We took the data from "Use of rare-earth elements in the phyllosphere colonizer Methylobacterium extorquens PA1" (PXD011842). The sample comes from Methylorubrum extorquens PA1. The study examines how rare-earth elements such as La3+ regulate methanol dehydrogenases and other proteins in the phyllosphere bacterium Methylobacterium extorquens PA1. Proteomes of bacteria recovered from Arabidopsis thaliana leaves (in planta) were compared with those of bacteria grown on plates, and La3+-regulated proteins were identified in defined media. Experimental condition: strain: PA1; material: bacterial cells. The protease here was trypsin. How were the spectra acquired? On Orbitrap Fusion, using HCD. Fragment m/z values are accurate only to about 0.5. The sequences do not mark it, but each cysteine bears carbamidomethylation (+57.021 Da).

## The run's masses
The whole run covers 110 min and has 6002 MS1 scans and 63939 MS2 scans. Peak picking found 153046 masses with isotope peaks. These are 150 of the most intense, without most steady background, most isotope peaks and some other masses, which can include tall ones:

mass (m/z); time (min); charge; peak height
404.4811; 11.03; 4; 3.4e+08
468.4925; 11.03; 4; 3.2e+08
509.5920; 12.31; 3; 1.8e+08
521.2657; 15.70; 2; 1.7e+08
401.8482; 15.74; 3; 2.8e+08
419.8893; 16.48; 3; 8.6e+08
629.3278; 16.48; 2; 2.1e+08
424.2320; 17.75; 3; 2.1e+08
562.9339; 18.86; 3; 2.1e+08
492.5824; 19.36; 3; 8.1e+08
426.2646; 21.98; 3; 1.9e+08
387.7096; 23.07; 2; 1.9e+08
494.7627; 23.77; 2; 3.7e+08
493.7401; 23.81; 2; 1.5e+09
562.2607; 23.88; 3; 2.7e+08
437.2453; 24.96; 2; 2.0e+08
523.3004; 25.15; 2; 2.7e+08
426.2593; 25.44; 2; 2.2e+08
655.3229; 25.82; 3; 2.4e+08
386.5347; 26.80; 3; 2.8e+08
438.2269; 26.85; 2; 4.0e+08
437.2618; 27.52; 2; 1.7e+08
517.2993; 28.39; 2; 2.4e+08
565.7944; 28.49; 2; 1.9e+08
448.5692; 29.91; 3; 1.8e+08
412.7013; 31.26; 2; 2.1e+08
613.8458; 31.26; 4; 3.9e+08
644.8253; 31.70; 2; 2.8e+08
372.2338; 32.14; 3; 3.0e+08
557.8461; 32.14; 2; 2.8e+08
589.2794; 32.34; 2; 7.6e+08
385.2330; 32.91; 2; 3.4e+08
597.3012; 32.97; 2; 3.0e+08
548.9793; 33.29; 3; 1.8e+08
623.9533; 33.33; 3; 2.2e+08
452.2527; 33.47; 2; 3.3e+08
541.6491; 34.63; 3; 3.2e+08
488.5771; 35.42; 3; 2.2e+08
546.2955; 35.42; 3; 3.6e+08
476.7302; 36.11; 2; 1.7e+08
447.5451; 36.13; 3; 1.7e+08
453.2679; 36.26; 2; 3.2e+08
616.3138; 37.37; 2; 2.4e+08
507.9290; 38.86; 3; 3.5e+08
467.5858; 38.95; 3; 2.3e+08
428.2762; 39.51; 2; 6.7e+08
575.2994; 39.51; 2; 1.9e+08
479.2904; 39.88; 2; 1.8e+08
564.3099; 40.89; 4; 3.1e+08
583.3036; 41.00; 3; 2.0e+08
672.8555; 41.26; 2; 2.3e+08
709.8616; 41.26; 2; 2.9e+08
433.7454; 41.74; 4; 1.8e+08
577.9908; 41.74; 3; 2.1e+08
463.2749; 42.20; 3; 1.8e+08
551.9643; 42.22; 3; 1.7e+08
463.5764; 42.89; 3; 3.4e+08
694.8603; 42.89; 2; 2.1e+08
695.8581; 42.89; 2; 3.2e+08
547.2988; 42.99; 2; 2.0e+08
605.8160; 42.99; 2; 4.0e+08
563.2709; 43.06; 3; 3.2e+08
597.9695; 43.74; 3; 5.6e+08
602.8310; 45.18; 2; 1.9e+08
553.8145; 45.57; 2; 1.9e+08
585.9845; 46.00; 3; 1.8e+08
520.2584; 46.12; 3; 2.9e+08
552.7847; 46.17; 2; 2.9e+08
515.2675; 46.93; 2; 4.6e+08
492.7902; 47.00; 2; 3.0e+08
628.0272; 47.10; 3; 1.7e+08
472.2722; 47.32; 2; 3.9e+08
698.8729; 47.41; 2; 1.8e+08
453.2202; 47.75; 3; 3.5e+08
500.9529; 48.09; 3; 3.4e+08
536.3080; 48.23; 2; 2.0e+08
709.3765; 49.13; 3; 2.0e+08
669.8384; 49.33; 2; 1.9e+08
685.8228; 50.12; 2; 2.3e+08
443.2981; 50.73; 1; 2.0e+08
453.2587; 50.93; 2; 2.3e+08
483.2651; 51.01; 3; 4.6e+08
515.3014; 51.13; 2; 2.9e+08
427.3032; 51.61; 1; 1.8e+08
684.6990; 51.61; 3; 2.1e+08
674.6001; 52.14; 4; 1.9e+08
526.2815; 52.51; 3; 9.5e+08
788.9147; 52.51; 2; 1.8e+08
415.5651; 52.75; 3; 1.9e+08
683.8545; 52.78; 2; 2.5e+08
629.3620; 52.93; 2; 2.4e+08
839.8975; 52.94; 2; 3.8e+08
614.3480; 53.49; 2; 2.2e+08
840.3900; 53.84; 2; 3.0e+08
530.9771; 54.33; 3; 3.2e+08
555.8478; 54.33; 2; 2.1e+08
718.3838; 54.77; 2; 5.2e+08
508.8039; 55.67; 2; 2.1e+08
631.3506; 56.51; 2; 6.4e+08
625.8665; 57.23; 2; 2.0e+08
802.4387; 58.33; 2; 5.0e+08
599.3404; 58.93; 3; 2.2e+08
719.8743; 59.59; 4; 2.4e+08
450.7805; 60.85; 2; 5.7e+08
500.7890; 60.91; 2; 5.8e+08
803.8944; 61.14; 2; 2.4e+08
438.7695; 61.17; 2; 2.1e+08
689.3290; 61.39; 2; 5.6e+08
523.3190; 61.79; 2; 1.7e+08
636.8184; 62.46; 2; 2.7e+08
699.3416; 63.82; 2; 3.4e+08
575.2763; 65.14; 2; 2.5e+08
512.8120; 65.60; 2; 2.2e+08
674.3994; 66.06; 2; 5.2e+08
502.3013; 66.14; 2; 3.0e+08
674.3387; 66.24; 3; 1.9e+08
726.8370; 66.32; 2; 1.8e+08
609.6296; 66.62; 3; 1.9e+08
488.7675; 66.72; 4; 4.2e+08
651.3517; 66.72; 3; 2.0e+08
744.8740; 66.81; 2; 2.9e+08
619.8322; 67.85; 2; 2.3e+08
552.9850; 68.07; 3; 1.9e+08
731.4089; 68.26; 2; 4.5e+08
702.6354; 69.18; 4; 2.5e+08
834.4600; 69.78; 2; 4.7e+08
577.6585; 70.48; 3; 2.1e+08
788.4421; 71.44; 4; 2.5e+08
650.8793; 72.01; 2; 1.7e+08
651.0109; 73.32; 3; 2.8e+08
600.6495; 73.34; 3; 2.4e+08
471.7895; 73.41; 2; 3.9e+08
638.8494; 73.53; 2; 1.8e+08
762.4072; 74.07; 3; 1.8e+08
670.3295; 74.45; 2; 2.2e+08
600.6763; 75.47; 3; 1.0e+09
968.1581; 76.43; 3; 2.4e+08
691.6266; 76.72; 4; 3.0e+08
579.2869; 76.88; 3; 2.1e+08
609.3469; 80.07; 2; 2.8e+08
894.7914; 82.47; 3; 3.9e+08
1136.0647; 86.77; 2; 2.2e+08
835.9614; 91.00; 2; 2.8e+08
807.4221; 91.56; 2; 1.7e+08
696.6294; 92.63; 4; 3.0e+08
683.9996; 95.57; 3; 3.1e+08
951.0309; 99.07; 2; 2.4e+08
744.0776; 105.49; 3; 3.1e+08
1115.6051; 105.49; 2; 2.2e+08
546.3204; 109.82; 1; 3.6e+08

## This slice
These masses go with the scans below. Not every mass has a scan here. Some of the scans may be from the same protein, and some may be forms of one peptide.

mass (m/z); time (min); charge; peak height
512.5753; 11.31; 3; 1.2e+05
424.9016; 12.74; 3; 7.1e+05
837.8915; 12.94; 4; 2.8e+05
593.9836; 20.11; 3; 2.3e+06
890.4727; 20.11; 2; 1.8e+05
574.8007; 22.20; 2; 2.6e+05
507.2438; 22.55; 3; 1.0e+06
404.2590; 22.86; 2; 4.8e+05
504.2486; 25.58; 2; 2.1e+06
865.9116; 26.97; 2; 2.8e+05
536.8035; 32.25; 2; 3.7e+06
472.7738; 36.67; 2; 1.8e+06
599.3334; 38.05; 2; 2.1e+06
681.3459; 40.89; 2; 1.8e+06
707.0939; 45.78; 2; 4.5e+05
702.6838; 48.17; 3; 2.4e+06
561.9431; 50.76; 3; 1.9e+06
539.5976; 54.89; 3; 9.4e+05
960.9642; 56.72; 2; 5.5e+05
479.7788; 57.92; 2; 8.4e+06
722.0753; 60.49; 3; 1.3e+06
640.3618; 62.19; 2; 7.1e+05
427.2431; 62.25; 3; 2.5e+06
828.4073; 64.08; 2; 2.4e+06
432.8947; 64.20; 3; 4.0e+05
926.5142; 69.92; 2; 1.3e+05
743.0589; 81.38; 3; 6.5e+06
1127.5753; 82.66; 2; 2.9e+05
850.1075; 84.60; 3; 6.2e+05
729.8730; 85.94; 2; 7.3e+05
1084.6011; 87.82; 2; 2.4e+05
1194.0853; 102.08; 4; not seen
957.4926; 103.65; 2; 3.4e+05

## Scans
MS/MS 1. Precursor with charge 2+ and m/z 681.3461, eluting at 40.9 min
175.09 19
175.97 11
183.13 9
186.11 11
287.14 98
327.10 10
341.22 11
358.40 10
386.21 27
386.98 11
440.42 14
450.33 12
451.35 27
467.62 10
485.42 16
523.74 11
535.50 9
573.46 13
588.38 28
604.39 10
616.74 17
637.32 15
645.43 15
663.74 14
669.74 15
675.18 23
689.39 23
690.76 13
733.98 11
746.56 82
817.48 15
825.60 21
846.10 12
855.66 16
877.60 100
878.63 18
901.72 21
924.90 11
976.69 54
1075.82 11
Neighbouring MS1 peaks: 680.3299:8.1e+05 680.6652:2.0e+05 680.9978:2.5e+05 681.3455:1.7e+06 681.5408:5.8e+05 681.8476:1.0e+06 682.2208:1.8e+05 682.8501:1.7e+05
What each peak is: 175.09 -> y(1) +R, 588.38 -> y(5), 689.39 -> y(6) +T, 746.56 -> y(7) +G, 877.60 -> y(8) +M, 976.69 -> y(9) +V, 1075.82 -> y(10) +V, 287.14 -> b(3) +TGQ, 386.21 -> b(4) +V, 485.42 -> b(5) +V, 358.40 -> a(4), 878.63 -> y(8) M+1
Suggested sequence: TGQVVMGTAINDR
Conf.: 0.99

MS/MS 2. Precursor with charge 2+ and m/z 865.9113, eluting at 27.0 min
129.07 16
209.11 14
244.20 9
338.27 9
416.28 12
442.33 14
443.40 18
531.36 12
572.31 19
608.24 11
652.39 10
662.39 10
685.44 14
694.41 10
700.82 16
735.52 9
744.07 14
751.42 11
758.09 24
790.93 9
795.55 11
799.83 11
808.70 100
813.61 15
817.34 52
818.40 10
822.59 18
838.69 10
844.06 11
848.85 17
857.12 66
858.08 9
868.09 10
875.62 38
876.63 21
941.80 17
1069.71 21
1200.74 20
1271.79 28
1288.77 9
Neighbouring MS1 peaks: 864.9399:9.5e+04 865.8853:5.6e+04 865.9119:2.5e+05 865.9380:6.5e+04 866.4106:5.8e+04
What each peak is: 443.40 -> y(4), 572.31 -> y(5) +E, 685.44 -> y(6) +I, 813.61 -> y(7) +Q, 1069.71 -> y(9) +QQ, 1200.74 -> y(10) +M, 1271.79 -> y(11) +A, 700.82 -> y(12)^2 +K, 758.09 -> y(13)^2 +D, 822.59 -> y(14)^2 +E, 531.36 -> b(5), 662.39 -> b(6) +M, 1288.77 -> b(11), 808.70 -> b(14)^2 +GRN, 795.55 -> y(7)-H2O, 442.33 -> b(4)-H2O, 857.12 -> prec-H2O^2
Suggested sequence: SEDKAMQQQIEGRNP
Conf.: 0.99

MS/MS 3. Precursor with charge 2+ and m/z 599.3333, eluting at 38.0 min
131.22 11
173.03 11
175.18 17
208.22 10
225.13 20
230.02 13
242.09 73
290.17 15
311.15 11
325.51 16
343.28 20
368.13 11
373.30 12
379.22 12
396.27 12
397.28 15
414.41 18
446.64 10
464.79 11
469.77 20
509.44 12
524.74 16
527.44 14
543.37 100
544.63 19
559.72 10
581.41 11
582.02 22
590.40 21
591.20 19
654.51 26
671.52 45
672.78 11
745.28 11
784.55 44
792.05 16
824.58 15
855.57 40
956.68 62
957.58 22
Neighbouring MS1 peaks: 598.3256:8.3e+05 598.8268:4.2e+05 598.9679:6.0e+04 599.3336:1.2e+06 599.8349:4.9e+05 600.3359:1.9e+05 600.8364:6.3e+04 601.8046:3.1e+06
What each peak is: 175.18 -> y(1) +R, 290.17 -> y(2) +D, 543.37 -> y(5) +PGV, 671.52 -> y(6) +Q, 784.55 -> y(7) +L, 855.57 -> y(8) +A, 956.68 -> y(9) +T, 242.09 -> b(2) +LQ, 343.28 -> b(3) +T, 414.41 -> b(4) +A, 527.44 -> b(5) +L, 225.13 -> b(2)-NH3, 396.27 -> b(4)-H2O, 397.28 -> b(4)-NH3, 509.44 -> b(5)-H2O, 590.40 -> prec-H2O^2, 957.58 -> y(9) M+1
Suggested sequence: LQTALQPGVDR
Conf.: 0.99

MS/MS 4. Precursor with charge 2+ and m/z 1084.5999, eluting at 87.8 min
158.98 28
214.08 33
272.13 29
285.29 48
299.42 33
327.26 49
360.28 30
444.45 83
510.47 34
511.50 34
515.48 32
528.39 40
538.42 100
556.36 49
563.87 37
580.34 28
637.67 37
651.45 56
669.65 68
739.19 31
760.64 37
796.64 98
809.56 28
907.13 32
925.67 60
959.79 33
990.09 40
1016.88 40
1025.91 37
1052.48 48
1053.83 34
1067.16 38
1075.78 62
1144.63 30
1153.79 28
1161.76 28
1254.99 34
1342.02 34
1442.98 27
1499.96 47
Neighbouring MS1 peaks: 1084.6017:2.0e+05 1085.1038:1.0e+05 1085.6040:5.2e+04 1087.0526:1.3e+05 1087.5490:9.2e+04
What each peak is: 444.45 -> y(4), 515.48 -> y(5) +A, 796.64 -> y(8) +PAL, 925.67 -> y(9) +E, 1153.79 -> y(11) +EV, 1254.99 -> y(12) +T, 1342.02 -> y(13) +S, 1442.98 -> y(14) +T, 1499.96 -> y(15) +G, 214.08 -> b(3) +AAA, 327.26 -> b(4) +L, 556.36 -> b(7) +AGT, 669.65 -> b(8) +L, 1144.63 -> b(13), 538.42 -> b(7)-H2O, 651.45 -> b(8)-H2O, 809.56 -> b(10)-H2O, 1075.78 -> prec-H2O^2
Suggested sequence: AAALAGTLGTSTEVEPALAGLVR
Conf.: 0.99

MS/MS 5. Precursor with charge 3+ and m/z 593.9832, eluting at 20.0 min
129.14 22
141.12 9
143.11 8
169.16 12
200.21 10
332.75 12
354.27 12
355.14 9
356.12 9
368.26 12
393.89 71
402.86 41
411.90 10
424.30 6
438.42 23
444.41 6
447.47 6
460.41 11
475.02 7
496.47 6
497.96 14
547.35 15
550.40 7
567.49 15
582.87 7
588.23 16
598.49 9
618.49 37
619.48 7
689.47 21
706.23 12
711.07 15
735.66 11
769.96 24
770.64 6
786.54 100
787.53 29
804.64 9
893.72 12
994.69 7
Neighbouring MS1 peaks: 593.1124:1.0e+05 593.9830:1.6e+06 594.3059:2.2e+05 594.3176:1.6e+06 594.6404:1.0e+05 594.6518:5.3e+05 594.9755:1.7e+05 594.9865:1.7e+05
What each peak is: 460.41 -> y(4), 547.35 -> y(5) +S, 618.49 -> y(6) +A, 689.47 -> y(7) +A, 786.54 -> y(8) +P, 393.89 -> y(8)^2, 444.41 -> y(9)^2 +T, 143.11 -> b(2) +AA, 496.47 -> b(6), 567.49 -> b(7) +A, 332.75 -> b(8)^2 +P, 735.66 -> b(9) +A, 368.26 -> b(9)^2, 411.90 -> b(10)^2 +S, 893.72 -> b(11) +A, 447.47 -> b(11)^2, 994.69 -> b(12) +T, 497.96 -> b(12)^2, 598.49 -> y(13)-H2O^2, 711.07 -> y(16)-H2O^2, 402.86 -> b(10)-H2O^2, 438.42 -> b(11)-H2O^2, 588.23 -> prec-H2O^3, 619.48 -> y(6) M+1, 787.53 -> y(8) M+1
Suggested sequence: AAAKPGAPASATPAASPSTR
Conf.: 0.99

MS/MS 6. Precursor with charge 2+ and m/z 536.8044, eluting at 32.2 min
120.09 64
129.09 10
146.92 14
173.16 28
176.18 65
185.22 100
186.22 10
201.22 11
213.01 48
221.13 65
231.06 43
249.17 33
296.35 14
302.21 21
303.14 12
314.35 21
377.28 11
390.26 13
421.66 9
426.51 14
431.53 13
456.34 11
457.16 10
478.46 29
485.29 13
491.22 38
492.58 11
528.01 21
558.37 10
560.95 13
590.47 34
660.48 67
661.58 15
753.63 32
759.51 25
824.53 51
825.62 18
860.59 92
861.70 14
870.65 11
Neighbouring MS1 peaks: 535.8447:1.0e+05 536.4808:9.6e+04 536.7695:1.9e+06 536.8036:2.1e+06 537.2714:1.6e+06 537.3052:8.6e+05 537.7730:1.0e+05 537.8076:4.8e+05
What each peak is: 660.48 -> y(7), 759.51 -> y(8) +V, 860.59 -> y(9) +T, 314.35 -> b(3) +VLT, 296.35 -> b(3)-H2O, 185.22 -> a(2), 528.01 -> prec-H2O^2, 661.58 -> y(7) M+1, 861.70 -> y(9) M+1
Suggested sequence: VLTVNDGAGVK
Conf.: 0.99

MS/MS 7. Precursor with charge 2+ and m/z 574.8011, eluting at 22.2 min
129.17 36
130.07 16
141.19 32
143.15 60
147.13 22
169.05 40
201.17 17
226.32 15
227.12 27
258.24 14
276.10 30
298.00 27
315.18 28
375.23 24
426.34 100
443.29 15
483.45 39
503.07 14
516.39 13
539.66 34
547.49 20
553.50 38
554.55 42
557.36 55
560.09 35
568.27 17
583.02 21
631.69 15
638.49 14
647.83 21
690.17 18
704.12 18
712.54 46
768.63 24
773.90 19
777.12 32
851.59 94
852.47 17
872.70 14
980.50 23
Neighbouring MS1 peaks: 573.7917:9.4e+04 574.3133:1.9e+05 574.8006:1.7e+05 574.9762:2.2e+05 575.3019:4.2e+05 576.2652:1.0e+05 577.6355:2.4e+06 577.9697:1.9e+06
What each peak is: 147.13 -> y(1) +K, 315.18 -> y(3) +PA, 483.45 -> y(5) +PA, 554.55 -> y(6) +A, 851.59 -> y(9) +PEA, 426.34 -> y(9)^2, 980.50 -> y(10) +E, 539.66 -> y(11)^2 +P, 169.05 -> b(2) +AP, 298.00 -> b(3) +E, 129.17 -> y(1)-H2O, 201.17 -> y(2)-NH3, 141.19 -> a(2), 852.47 -> y(9) M+1
Suggested sequence: APEPEAAPAPAK
Conf.: 0.99

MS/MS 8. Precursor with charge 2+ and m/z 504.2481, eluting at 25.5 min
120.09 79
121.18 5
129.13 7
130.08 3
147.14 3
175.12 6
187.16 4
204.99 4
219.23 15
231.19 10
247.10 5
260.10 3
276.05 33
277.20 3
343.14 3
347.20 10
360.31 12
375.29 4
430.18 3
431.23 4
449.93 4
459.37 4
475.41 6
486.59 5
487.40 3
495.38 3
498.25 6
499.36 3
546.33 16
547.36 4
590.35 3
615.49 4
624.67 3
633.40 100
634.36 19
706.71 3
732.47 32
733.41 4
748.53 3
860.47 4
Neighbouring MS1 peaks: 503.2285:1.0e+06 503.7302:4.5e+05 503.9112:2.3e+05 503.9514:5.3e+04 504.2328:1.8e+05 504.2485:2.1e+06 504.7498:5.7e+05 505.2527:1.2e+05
What each peak is: 175.12 -> y(1) +R, 360.31 -> y(3) +NA, 475.41 -> y(4) +D, 546.33 -> y(5) +A, 633.40 -> y(6) +S, 732.47 -> y(7) +V, 129.13 -> b(2) +AG, 276.05 -> b(3) +F, 375.29 -> b(4) +V, 347.20 -> a(4), 495.38 -> prec-H2O^2, 120.09 -> F immonium, 547.36 -> y(5) M+1, 634.36 -> y(6) M+1, 733.41 -> y(7) M+1
Suggested sequence: AGFVSADNAR
Conf.: 0.99

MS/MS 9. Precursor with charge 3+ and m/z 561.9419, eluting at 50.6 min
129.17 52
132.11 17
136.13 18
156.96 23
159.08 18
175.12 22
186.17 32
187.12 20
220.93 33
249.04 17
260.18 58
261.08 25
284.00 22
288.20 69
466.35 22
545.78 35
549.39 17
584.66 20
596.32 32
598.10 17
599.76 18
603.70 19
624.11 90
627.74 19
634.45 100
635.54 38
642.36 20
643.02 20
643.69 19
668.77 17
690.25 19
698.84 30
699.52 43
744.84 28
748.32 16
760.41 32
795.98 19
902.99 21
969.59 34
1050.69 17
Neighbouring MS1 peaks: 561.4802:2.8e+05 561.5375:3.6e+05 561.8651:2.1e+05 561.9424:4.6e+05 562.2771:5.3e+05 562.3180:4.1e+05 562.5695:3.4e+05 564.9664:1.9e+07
What each peak is: nothing assigned
Suggested sequence: not identified

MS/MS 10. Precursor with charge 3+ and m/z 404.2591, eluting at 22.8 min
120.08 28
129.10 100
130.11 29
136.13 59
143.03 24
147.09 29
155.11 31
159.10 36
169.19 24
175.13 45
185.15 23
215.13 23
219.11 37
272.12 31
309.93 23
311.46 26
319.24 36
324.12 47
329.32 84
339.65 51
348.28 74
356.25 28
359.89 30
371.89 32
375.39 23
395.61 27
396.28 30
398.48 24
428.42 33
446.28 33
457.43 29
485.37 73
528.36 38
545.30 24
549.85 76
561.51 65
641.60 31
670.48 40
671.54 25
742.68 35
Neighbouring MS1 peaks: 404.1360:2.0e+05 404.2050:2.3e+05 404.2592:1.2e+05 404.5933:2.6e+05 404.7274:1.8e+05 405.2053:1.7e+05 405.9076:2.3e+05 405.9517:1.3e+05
What each peak is: 175.13 -> y(1) +R, 329.32 -> y(3) +PG, 457.43 -> y(4) +K, 528.36 -> y(5) +A, 641.60 -> y(6) +L, 742.68 -> y(7) +T, 371.89 -> y(7)^2, 428.42 -> y(8)^2 +L, 356.25 -> b(4), 398.48 -> prec-H2O^3
Suggested sequence: IGGKLTLAKPGR
Conf.: 0.95

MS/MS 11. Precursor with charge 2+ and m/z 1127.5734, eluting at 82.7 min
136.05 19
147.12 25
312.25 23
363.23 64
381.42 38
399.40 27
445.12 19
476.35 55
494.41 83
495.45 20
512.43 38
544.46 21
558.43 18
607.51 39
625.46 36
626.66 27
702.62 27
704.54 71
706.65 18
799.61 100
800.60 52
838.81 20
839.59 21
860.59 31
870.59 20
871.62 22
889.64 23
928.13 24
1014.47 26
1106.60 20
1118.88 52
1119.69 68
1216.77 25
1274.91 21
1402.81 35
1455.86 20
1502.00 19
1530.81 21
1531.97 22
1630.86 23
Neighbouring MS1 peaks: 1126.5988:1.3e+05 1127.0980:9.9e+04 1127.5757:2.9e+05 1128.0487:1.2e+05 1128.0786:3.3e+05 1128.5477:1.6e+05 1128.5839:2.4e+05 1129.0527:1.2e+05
What each peak is: 147.12 -> y(1) +K, 363.23 -> y(3) +SE, 476.35 -> y(4) +L, 702.62 -> y(6) +PE, 799.61 -> y(7) +P, 870.59 -> y(8) +A, 1216.77 -> y(12), 1530.81 -> y(15) +NEA, 312.25 -> b(3) +TPL, 399.40 -> b(4) +S, 512.43 -> b(5) +I, 625.46 -> b(6) +I, 838.81 -> b(8) +VN, 1455.86 -> b(15), 381.42 -> b(4)-H2O, 494.41 -> b(5)-H2O, 607.51 -> b(6)-H2O, 706.65 -> b(7)-H2O, 1118.88 -> prec-H2O^2, 495.45 -> b(5)-H2O M+1, 800.60 -> y(7) M+1, 1531.97 -> y(15) M+1
Suggested sequence: TPLSIIVNEASGSDAPPELSEK
Conf.: 0.99

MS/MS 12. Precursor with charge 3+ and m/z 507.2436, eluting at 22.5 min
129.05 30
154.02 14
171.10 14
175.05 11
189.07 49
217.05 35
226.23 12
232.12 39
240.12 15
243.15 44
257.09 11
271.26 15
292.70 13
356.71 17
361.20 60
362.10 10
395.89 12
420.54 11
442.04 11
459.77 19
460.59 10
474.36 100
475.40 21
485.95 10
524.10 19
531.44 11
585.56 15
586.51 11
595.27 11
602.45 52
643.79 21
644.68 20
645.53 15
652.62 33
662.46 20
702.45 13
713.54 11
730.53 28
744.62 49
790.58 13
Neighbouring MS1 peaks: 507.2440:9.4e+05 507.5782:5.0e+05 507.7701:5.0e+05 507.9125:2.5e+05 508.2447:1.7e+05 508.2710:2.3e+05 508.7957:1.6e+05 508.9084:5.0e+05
Compared with scan 2, this peptide measures about 211.10 Da lighter. Shared peaks include scan 2's b(6). Shifted by that mass, divided by the ion's charge: scan 2's y(4) to 232.12 (y(2) here), y(5) to 361.20 (y(3) here), y(6) to 474.36 (y(4) here), y(7) to 602.45 (y(5) here), y(12)^2 to 595.27 (y(10)^2 here).
What each peak is: 175.05 -> y(1) +R, 232.12 -> y(2) +G, 361.20 -> y(3) +E, 474.36 -> y(4) +I, 602.45 -> y(5) +Q, 730.53 -> y(6) +Q, 595.27 -> y(10)^2, 652.62 -> y(11)^2 +D, 217.05 -> b(2) +SE, 662.46 -> b(6), 790.58 -> b(7) +Q, 395.89 -> b(7)^2, 459.77 -> b(8)^2 +Q, 524.10 -> b(9)^2 +Q, 189.07 -> a(2), 362.10 -> y(3) M+1, 475.40 -> y(4) M+1
Suggested sequence: SEDKAMQQQIEGR
Conf.: 0.99

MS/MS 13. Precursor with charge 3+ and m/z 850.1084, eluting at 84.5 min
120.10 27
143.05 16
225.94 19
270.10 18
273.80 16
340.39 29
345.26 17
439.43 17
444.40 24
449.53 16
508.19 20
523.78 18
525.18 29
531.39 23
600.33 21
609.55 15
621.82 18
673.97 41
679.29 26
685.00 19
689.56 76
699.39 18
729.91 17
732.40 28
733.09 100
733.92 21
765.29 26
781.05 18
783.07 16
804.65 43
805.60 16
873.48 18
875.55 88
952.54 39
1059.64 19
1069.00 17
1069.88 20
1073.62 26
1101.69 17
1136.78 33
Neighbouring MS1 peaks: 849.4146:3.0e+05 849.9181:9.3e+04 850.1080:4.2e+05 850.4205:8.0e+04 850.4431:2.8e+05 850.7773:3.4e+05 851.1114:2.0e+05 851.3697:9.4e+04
What each peak is: 444.40 -> y(4), 531.39 -> y(5) +S, 689.56 -> y(7) +GT, 804.65 -> y(8) +D, 875.55 -> y(9) +A, 1073.62 -> y(11) +VV, 273.80 -> b(4)^2, 952.54 -> b(7) +YDQ, 1136.78 -> b(9) +PS, 673.97 -> b(11)^2 +PL, 345.26 -> y(3) or y(7)^2, 120.10 -> F immonium, 805.60 -> y(8) M+1
Suggested sequence: LRFEYDQPSPLEVVADGTSVAVR
Conf.: 0.99

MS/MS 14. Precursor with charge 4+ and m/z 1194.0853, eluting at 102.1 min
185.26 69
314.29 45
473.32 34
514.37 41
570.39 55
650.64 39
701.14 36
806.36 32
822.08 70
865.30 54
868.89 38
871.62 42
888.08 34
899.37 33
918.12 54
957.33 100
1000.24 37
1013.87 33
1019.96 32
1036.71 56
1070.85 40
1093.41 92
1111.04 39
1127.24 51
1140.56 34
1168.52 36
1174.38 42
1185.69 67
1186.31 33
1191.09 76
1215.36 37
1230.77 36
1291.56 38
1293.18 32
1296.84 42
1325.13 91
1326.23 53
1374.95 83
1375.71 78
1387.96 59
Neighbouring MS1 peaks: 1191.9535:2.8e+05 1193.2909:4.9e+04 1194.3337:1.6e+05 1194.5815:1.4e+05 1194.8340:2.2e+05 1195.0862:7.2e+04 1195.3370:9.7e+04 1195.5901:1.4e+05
What each peak is: nothing assigned
Suggested sequence: unassigned

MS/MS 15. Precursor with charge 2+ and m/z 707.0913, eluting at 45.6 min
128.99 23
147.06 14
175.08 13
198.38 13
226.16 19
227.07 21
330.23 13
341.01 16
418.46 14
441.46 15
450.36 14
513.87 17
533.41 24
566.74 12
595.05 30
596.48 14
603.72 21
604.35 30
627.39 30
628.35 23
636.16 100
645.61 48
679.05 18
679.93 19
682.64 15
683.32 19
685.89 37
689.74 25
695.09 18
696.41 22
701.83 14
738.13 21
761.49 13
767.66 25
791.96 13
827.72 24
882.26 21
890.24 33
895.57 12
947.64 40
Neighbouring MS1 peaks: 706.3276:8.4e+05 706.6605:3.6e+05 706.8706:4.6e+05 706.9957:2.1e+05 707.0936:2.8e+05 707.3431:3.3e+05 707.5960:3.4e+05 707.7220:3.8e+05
What each peak is: nothing assigned
Suggested sequence: not identified

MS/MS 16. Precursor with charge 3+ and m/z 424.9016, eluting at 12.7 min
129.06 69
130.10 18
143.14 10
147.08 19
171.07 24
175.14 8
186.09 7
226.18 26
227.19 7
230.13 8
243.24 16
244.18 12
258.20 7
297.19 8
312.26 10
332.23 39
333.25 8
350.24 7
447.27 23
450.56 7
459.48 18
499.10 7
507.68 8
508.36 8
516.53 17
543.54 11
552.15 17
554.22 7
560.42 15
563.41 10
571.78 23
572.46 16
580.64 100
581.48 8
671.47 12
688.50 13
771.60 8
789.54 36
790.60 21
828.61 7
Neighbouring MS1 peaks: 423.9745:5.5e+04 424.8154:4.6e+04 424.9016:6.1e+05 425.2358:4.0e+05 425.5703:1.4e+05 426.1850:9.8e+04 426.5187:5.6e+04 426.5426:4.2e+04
What each peak is: 147.08 -> y(1) +K, 332.23 -> y(3) +GQ, 447.27 -> y(4) +D, 560.42 -> y(5) +I, 688.50 -> y(6) +Q, 789.54 -> y(7) +T, 459.48 -> y(8)^2 +K, 516.53 -> y(9)^2 +N, 552.15 -> y(10)^2 +A, 580.64 -> y(11)^2 +G, 171.07 -> b(2) +LG, 129.06 -> y(1)-H2O, 258.20 -> y(2)-NH3, 143.14 -> a(2), 790.60 -> y(7) M+1
Suggested sequence: LGANKTQIDGQK
Conf.: 0.99

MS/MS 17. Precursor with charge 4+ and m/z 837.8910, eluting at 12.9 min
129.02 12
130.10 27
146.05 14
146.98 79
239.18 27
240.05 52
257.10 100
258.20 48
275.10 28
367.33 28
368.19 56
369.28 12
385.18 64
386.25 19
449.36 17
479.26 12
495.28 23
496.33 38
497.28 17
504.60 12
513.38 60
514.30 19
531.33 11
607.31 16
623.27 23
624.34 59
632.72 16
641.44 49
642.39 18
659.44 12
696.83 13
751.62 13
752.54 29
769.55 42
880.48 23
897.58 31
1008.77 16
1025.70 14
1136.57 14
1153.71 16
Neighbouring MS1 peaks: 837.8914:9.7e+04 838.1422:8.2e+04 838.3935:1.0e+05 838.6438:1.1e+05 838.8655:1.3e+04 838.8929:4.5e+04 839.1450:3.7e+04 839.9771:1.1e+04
What each peak is: nothing assigned
Suggested sequence: unidentified

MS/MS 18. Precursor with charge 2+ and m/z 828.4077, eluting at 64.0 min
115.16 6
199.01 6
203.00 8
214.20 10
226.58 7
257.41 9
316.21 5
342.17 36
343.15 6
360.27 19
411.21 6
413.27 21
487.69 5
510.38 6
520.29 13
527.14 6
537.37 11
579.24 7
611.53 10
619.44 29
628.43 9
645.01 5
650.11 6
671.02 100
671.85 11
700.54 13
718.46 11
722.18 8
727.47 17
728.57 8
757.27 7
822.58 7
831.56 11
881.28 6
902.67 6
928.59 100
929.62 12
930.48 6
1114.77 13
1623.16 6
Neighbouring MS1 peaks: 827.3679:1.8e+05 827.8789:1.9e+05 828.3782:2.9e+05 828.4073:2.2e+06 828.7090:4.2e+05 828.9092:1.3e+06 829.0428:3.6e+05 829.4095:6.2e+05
What each peak is: 360.27 -> y(4), 520.29 -> y(5) +C, 619.44 -> y(6) +V, 718.46 -> y(7) +V, 831.56 -> y(8) +L, 928.59 -> y(9) +P, 1114.77 -> y(11) +DA, 671.02 -> y(13)^2 +PE, 727.47 -> y(14)^2 +L, 316.21 -> b(3) +SDL, 413.27 -> b(4) +P, 214.20 -> y(2)-H2O, 342.17 -> y(4)-H2O, 700.54 -> a(7) or y(7)-H2O, 929.62 -> y(9) M+1
Suggested sequence: SDLPEDAPLVVCGAGR
Conf.: 0.99

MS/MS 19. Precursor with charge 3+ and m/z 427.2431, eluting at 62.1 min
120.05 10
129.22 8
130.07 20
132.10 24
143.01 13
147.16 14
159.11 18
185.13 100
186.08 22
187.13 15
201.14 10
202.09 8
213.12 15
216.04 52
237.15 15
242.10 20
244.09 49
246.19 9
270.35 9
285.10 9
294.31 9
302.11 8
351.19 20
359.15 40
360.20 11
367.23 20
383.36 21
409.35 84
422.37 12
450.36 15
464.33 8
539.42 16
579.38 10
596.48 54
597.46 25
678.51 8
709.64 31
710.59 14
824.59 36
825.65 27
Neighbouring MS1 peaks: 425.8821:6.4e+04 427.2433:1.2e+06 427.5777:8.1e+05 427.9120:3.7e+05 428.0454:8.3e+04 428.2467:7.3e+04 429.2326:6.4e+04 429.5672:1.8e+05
What each peak is: 147.16 -> y(1) +K, 246.19 -> y(2) +V, 383.36 -> y(3) +H, 539.42 -> y(5) +GV, 596.48 -> y(6) +G, 709.64 -> y(7) +L, 824.59 -> y(8) +D, 213.12 -> b(2) +VI, 129.22 -> y(1)-H2O, 185.13 -> a(2), 270.35 -> b(3) or y(5)^2, 159.11 -> W immonium, 597.46 -> y(6) M+1, 710.59 -> y(7) M+1
Suggested sequence: VIGWDLGGVHVK
Conf.: 0.99

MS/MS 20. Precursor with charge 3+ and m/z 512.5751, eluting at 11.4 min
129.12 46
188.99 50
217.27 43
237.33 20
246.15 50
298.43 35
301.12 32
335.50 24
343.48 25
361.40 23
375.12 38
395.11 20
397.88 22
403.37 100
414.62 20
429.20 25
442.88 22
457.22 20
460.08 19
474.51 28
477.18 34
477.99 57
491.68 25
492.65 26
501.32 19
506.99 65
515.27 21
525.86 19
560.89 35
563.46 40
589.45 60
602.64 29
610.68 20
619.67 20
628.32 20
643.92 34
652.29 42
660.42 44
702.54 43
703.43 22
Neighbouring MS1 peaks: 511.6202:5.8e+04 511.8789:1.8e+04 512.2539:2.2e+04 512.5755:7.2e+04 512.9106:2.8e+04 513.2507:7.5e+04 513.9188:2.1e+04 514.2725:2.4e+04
Relative to scan 12, this peptide measures about 15.99 Da heavier. Shared peaks include that scan's b(2), y(3), y(4) and y(5). Moved by the same mass, divided by the ion's charge: that scan's y(11)^2 to 660.42.
What each peak is: 361.40 -> y(3) +EGR, 474.51 -> y(4) +I, 602.64 -> y(5) +Q, 660.42 -> y(11)^2, 217.27 -> b(2) +SE, 506.99 -> prec-H2O^3
Suggested sequence: SEDKAM(+15.99)QQQIEGR
Conf.: 0.90

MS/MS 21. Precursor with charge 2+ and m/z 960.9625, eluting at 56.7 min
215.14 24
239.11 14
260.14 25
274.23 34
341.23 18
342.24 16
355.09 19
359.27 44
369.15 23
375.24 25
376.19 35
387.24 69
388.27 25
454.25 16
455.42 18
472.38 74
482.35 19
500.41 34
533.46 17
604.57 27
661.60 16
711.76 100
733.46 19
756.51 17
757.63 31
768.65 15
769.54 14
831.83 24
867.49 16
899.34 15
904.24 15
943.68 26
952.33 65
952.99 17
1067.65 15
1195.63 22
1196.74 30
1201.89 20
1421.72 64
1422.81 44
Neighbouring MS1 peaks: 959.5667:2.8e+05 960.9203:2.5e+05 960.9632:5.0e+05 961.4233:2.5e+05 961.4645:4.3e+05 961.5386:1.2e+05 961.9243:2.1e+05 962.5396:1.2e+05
What each peak is: 260.14 -> y(2) +LK, 375.24 -> y(3) +D, 533.46 -> y(5) +SA, 1067.65 -> y(9), 1195.63 -> y(11) +GA, 1421.72 -> y(13) +PE, 711.76 -> y(13)^2, 215.14 -> b(2) +LT, 387.24 -> b(4) +GD, 500.41 -> b(5) +L, 369.15 -> b(4)-H2O, 482.35 -> b(5)-H2O, 359.27 -> a(4), 472.38 -> a(5), 952.33 -> prec-H2O^2, 388.27 -> b(4) M+1, 1422.81 -> y(13) M+1
Suggested sequence: LTGDLPEGADQQYSADLK
Conf.: 0.99

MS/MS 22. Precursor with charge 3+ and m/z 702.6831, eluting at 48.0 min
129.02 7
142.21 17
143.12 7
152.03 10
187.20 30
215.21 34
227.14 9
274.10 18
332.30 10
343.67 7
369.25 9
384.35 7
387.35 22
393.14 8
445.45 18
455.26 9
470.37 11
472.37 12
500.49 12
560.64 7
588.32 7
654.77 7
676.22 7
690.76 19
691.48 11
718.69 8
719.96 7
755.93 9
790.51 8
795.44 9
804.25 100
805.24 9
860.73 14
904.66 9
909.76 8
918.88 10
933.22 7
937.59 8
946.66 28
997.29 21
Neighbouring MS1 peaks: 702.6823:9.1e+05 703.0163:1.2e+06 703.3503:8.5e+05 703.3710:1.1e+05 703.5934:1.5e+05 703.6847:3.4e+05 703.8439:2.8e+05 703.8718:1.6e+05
Against scan 21, the neutral mass is about 185.12 Da heavier. Recurring here: that scan's b(2), b(4) and b(5). Moved by the same mass, divided by the ion's charge: scan 21's y(2) to 445.45 (y(4) here), y(5) to 718.69 (y(7) here), y(13)^2 to 804.25 (y(15)^2 here).
What each peak is: 332.30 -> y(3) +KGK, 445.45 -> y(4) +L, 718.69 -> y(7) +SAD, 690.76 -> y(13)^2, 804.25 -> y(15)^2 +PE, 860.73 -> y(16)^2 +L, 946.66 -> y(18)^2 +GD, 997.29 -> y(19)^2 +T, 215.21 -> b(2) +LT, 387.35 -> b(4) +GD, 500.49 -> b(5) +L, 937.59 -> y(18)-H2O^2, 369.25 -> b(4)-H2O, 187.20 -> a(2), 472.37 -> a(5)
Suggested sequence: LTGDLPEGADQQYSADLKGK
Conf.: 0.90

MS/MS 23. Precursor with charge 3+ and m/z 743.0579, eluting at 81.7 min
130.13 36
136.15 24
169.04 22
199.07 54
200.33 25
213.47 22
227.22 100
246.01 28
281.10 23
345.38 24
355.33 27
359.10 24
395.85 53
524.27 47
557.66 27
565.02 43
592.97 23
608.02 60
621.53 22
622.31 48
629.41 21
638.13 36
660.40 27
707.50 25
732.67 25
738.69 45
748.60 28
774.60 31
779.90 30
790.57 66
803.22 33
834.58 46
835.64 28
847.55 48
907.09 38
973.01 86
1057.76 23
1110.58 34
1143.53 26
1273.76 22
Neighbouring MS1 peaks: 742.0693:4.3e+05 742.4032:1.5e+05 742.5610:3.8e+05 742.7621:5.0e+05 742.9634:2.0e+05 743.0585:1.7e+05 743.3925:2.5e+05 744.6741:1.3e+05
What each peak is: nothing assigned
Suggested sequence: no confident match

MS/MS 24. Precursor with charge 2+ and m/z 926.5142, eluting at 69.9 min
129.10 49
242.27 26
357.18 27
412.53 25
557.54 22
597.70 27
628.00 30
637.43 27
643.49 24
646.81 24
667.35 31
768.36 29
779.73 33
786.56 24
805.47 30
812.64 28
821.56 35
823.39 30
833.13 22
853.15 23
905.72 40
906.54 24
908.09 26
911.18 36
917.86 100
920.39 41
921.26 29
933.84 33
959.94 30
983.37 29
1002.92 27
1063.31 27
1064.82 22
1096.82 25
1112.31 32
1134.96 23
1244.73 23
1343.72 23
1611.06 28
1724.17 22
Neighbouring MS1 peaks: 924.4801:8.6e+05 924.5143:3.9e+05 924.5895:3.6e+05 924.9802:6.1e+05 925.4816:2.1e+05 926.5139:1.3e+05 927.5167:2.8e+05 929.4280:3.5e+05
What each peak is: 357.18 -> y(3) +PLK, 786.56 -> y(7), 933.84 -> y(8) +F, 1096.82 -> y(9) +Y, 1611.06 -> y(14), 1724.17 -> y(15) +L, 242.27 -> b(2) +KL, 643.49 -> b(6), 129.10 -> y(1)-H2O, 917.86 -> prec-H2O^2
Suggested sequence: KLGTQDLYFISQTPLK
Conf.: 0.99

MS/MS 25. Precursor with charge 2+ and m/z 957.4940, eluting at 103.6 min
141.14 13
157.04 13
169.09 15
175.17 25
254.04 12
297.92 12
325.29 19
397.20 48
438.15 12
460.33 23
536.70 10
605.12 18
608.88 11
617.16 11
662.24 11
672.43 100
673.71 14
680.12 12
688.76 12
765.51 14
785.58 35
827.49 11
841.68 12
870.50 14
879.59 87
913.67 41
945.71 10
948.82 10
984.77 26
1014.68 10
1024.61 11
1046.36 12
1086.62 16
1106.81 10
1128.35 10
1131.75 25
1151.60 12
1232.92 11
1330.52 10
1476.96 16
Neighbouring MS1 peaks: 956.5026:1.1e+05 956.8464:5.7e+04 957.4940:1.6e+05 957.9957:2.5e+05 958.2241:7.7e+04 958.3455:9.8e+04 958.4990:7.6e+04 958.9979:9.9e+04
What each peak is: 175.17 -> y(1) +R, 460.33 -> y(3) +WV, 672.43 -> y(5) +PD, 785.58 -> y(6) +L, 913.67 -> y(7) +Q, 984.77 -> y(8) +A, 1131.75 -> y(9) +F, 1232.92 -> y(10) +T, 617.16 -> y(10)^2, 1476.96 -> y(12) +DE, 879.59 -> y(15)^2 +PAL, 157.04 -> b(2) +GV, 254.04 -> b(3) +P, 325.29 -> b(4) +A, 438.15 -> b(5) +L, 765.51 -> b(8)-H2O, 948.82 -> prec-H2O^2
Suggested sequence: GVPALDETFAQLPDWVR
Conf.: 0.99

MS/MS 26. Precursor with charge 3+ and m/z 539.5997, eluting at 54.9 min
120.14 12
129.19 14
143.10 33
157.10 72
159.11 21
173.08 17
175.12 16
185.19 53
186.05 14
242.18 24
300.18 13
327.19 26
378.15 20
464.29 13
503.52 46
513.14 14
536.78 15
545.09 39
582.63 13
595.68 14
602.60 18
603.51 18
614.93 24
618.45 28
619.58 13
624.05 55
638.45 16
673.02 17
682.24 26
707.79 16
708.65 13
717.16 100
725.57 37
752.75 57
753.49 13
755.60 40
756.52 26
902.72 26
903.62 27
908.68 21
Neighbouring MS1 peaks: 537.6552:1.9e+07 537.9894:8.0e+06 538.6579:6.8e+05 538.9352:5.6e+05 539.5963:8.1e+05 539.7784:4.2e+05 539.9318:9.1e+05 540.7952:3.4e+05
What each peak is: 175.12 -> y(1) +R, 503.52 -> y(5), 618.45 -> y(6) +D, 755.60 -> y(7) +H, 902.72 -> y(8) +F, 545.09 -> y(9)^2 +W, 595.68 -> y(10)^2 +T, 624.05 -> y(11)^2 +G, 717.16 -> y(13)^2 +AD, 752.75 -> y(14)^2 +A, 185.19 -> b(2) +IA, 157.10 -> a(2) or y(1)-H2O, 120.14 -> F immonium, 159.11 -> W immonium, 619.58 -> y(6) M+1
Suggested sequence: IAADGTWFHDGSAIR
Conf.: 0.99

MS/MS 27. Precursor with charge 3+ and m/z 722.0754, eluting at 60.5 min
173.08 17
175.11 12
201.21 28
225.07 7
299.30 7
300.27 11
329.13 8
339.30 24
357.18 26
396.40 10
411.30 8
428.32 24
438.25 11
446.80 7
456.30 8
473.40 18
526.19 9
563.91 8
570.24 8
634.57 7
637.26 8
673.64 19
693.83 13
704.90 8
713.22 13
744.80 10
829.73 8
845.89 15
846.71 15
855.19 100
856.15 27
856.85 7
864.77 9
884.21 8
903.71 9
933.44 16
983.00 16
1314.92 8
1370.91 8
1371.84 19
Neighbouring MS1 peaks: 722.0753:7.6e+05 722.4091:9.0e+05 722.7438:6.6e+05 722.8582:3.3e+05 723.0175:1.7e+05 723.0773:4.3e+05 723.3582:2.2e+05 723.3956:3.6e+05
What each peak is: 175.11 -> y(1) +R, 473.40 -> y(4) +GQI, 673.64 -> y(6) +TV, 1370.91 -> y(14), 855.19 -> y(17)^2 +PLK, 933.44 -> y(19)^2 +GV, 983.00 -> y(20)^2 +V, 201.21 -> b(2) +SL, 300.27 -> b(3) +V, 357.18 -> b(4) +G, 339.30 -> b(4)-H2O, 438.25 -> b(5)-H2O, 173.08 -> a(2), 428.32 -> a(5), 456.30 -> b(5) or y(4)-NH3
Suggested sequence: SLVGVPLKGPDQAGTATVGQIR
Conf.: 0.90

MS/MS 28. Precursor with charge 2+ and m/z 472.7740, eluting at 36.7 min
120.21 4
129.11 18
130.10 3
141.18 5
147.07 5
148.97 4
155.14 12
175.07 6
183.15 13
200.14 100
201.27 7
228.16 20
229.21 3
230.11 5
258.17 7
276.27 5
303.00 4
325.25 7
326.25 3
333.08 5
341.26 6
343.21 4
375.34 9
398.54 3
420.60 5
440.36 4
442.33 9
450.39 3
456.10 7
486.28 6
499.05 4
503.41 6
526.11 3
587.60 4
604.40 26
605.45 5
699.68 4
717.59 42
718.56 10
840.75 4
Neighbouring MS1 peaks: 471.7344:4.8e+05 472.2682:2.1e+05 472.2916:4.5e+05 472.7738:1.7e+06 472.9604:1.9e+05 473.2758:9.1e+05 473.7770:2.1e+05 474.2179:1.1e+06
What each peak is: 147.07 -> y(1) +K, 276.27 -> y(2) +E, 375.34 -> y(3) +V, 503.41 -> y(4) +Q, 604.40 -> y(5) +T, 717.59 -> y(6) +I, 228.16 -> b(2) +NI, 341.26 -> b(3) +I, 442.33 -> b(4) +T, 129.11 -> y(1)-H2O, 258.17 -> y(2)-H2O, 486.28 -> y(4)-NH3, 200.14 -> a(2), 605.45 -> y(5) M+1, 718.56 -> y(6) M+1
Suggested sequence: NIITQVEK
Conf.: 0.99

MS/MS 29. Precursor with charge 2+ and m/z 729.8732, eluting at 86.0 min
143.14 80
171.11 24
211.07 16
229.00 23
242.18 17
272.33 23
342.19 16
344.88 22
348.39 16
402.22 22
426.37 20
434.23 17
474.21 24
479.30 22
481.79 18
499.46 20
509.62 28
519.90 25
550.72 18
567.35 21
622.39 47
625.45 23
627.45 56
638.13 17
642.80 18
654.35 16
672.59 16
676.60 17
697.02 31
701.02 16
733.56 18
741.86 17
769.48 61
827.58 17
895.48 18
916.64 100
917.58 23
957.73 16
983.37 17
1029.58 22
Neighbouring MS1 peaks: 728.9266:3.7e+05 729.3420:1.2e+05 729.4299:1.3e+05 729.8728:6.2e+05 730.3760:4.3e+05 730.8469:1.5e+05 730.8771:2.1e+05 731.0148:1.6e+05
What each peak is: 622.39 -> y(5), 769.48 -> y(6) +F, 916.64 -> y(7) +F, 1029.58 -> y(8) +L, 171.11 -> b(2) +AV, 143.14 -> a(2), 402.22 -> a(5), 917.58 -> y(7) M+1
Suggested sequence: AVDGSLFFINYGR
Conf.: 0.99

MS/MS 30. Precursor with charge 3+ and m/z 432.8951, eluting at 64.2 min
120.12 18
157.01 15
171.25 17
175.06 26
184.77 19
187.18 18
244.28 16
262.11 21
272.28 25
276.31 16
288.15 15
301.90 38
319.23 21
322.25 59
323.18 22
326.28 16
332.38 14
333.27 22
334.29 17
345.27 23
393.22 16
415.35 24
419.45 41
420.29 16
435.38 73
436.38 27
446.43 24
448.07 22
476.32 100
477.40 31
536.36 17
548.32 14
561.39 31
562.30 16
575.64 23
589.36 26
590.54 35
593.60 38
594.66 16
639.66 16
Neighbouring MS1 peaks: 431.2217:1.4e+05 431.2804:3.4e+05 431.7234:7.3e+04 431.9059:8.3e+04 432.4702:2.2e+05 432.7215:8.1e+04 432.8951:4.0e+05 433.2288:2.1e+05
What each peak is: 175.06 -> y(1) +R, 322.25 -> y(2) +F, 435.38 -> y(3) +L, 536.36 -> y(4) +T, 476.32 -> b(4), 589.36 -> b(5) +L, 276.31 -> a(2), 120.12 -> F immonium, 436.38 -> y(3) M+1, 477.40 -> b(4) M+1
Suggested sequence: RFDGLDGTLFR
Conf.: 0.99

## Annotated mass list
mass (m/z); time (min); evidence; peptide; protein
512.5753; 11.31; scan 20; SEDKAM(+15.99)QQQIEGR; Outer-membrane lipoprotein carrier protein LolA (A0AAX3WCF8)
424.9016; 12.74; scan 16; LGANKTQIDGQK; Flagellin (A0A2N9AY27)
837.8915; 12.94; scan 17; unknown; -
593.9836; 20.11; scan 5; AAAKPGAPASATPAASPSTR; Outer-membrane lipoprotein carrier protein LolA (A0AAX3WCF8)
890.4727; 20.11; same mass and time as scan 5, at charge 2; AAAKPGAPASATPAASPSTR; Outer-membrane lipoprotein carrier protein LolA (A0AAX3WCF8)
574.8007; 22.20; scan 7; APEPEAAPAPAK; Outer-membrane lipoprotein carrier protein LolA (A0AAX3WCF8)
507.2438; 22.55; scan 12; SEDKAMQQQIEGR; Outer-membrane lipoprotein carrier protein LolA (A0AAX3WCF8)
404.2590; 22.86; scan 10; IGGKLTLAKPGR; Outer-membrane lipoprotein carrier protein LolA (A0AAX3WCF8)
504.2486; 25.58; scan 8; AGFVSADNAR; Conserved protein (Orf9) involved in biosynthesis of tetrahydromethanopterin (A0A2N9AU38)
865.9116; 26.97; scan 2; SEDKAMQQQIEGRNP; Outer-membrane lipoprotein carrier protein LolA (A0AAX3WCF8)
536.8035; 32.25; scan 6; VLTVNDGAGVK; Flagellin (A0A2N9AY27)
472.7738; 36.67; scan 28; NIITQVEK; Flagellin (A0A2N9AY27)
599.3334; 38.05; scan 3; LQTALQPGVDR; Flagellin (A0A2N9AY27)
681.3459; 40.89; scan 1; TGQVVMGTAINDR; Uncharacterized protein (A0A1S1P246)
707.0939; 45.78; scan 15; unknown; -
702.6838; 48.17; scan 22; LTGDLPEGADQQYSADLKGK; Conserved protein (Orf9) involved in biosynthesis of tetrahydromethanopterin (A0A2N9AU38)
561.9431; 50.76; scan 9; unknown; -
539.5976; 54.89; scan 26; IAADGTWFHDGSAIR; DUF1285 domain-containing protein (A0AAX3WIZ1)
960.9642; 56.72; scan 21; LTGDLPEGADQQYSADLK; Conserved protein (Orf9) involved in biosynthesis of tetrahydromethanopterin (A0A2N9AU38)
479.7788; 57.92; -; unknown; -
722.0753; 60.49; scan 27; SLVGVPLKGPDQAGTATVGQIR; histidine kinase (A0AAX3WMS3)
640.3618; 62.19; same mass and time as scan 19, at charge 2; VIGWDLGGVHVK; Conserved protein (Orf9) involved in biosynthesis of tetrahydromethanopterin (A0A2N9AU38)
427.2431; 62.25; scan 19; VIGWDLGGVHVK; Conserved protein (Orf9) involved in biosynthesis of tetrahydromethanopterin (A0A2N9AU38)
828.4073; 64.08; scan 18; SDLPEDAPLVVCGAGR; Conserved protein (Orf9) involved in biosynthesis of tetrahydromethanopterin (A0A2N9AU38)
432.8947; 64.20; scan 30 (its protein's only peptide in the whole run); RFDGLDGTLFR; Uncharacterized protein (A0A1S1P3X0) (rests on one peptide)
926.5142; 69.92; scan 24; KLGTQDLYFISQTPLK; Outer-membrane lipoprotein carrier protein LolA (A0AAX3WCF8)
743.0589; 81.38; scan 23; unknown; -
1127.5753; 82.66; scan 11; TPLSIIVNEASGSDAPPELSEK; histidine kinase (A0AAX3WMS3)
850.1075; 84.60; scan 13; LRFEYDQPSPLEVVADGTSVAVR; Outer-membrane lipoprotein carrier protein LolA (A0AAX3WCF8)
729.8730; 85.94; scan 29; AVDGSLFFINYGR; Outer-membrane lipoprotein carrier protein LolA (A0AAX3WCF8)
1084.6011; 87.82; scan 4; AAALAGTLGTSTEVEPALAGLVR; histidine kinase (A0AAX3WMS3)
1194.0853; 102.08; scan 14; unknown; -
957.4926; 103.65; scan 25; GVPALDETFAQLPDWVR; Conserved protein (Orf9) involved in biosynthesis of tetrahydromethanopterin (A0A2N9AU38)

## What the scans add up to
- Scans 2, 5, 7, 10, 12, 13, 20, 24 and 29: 8 peptides of Outer-membrane lipoprotein carrier protein LolA (KEC54_22675, A0AAX3WCF8, Methylorubrum extorquens). These scans cover residues 50-61, 91-110, 159-193, 196-211 and 288-315 of its 315 residues.
- Scans 3, 6, 16 and 28: 4 peptides of Flagellin (TK0001_5657, A0A2N9AY27, Methylorubrum extorquens). These scans cover residues 95-105, 345-355, 497-504 and 516-527 of its 585 residues.
- Scans 4, 11 and 27: 3 peptides of histidine kinase (KEC54_08210, A0AAX3WMS3, Methylorubrum extorquens). These scans cover residues 109-130, 265-286 and 307-329 of its 471 residues.
- Scans 8, 18, 19, 21, 22 and 25: 6 peptides of Conserved protein (Orf9) involved in biosynthesis of tetrahydromethanopterin (TK0001_4138, A0A2N9AU38, Methylorubrum extorquens). These scans cover residues 8-19, 41-57, 103-112, 213-232 and 283-298 of its 344 residues.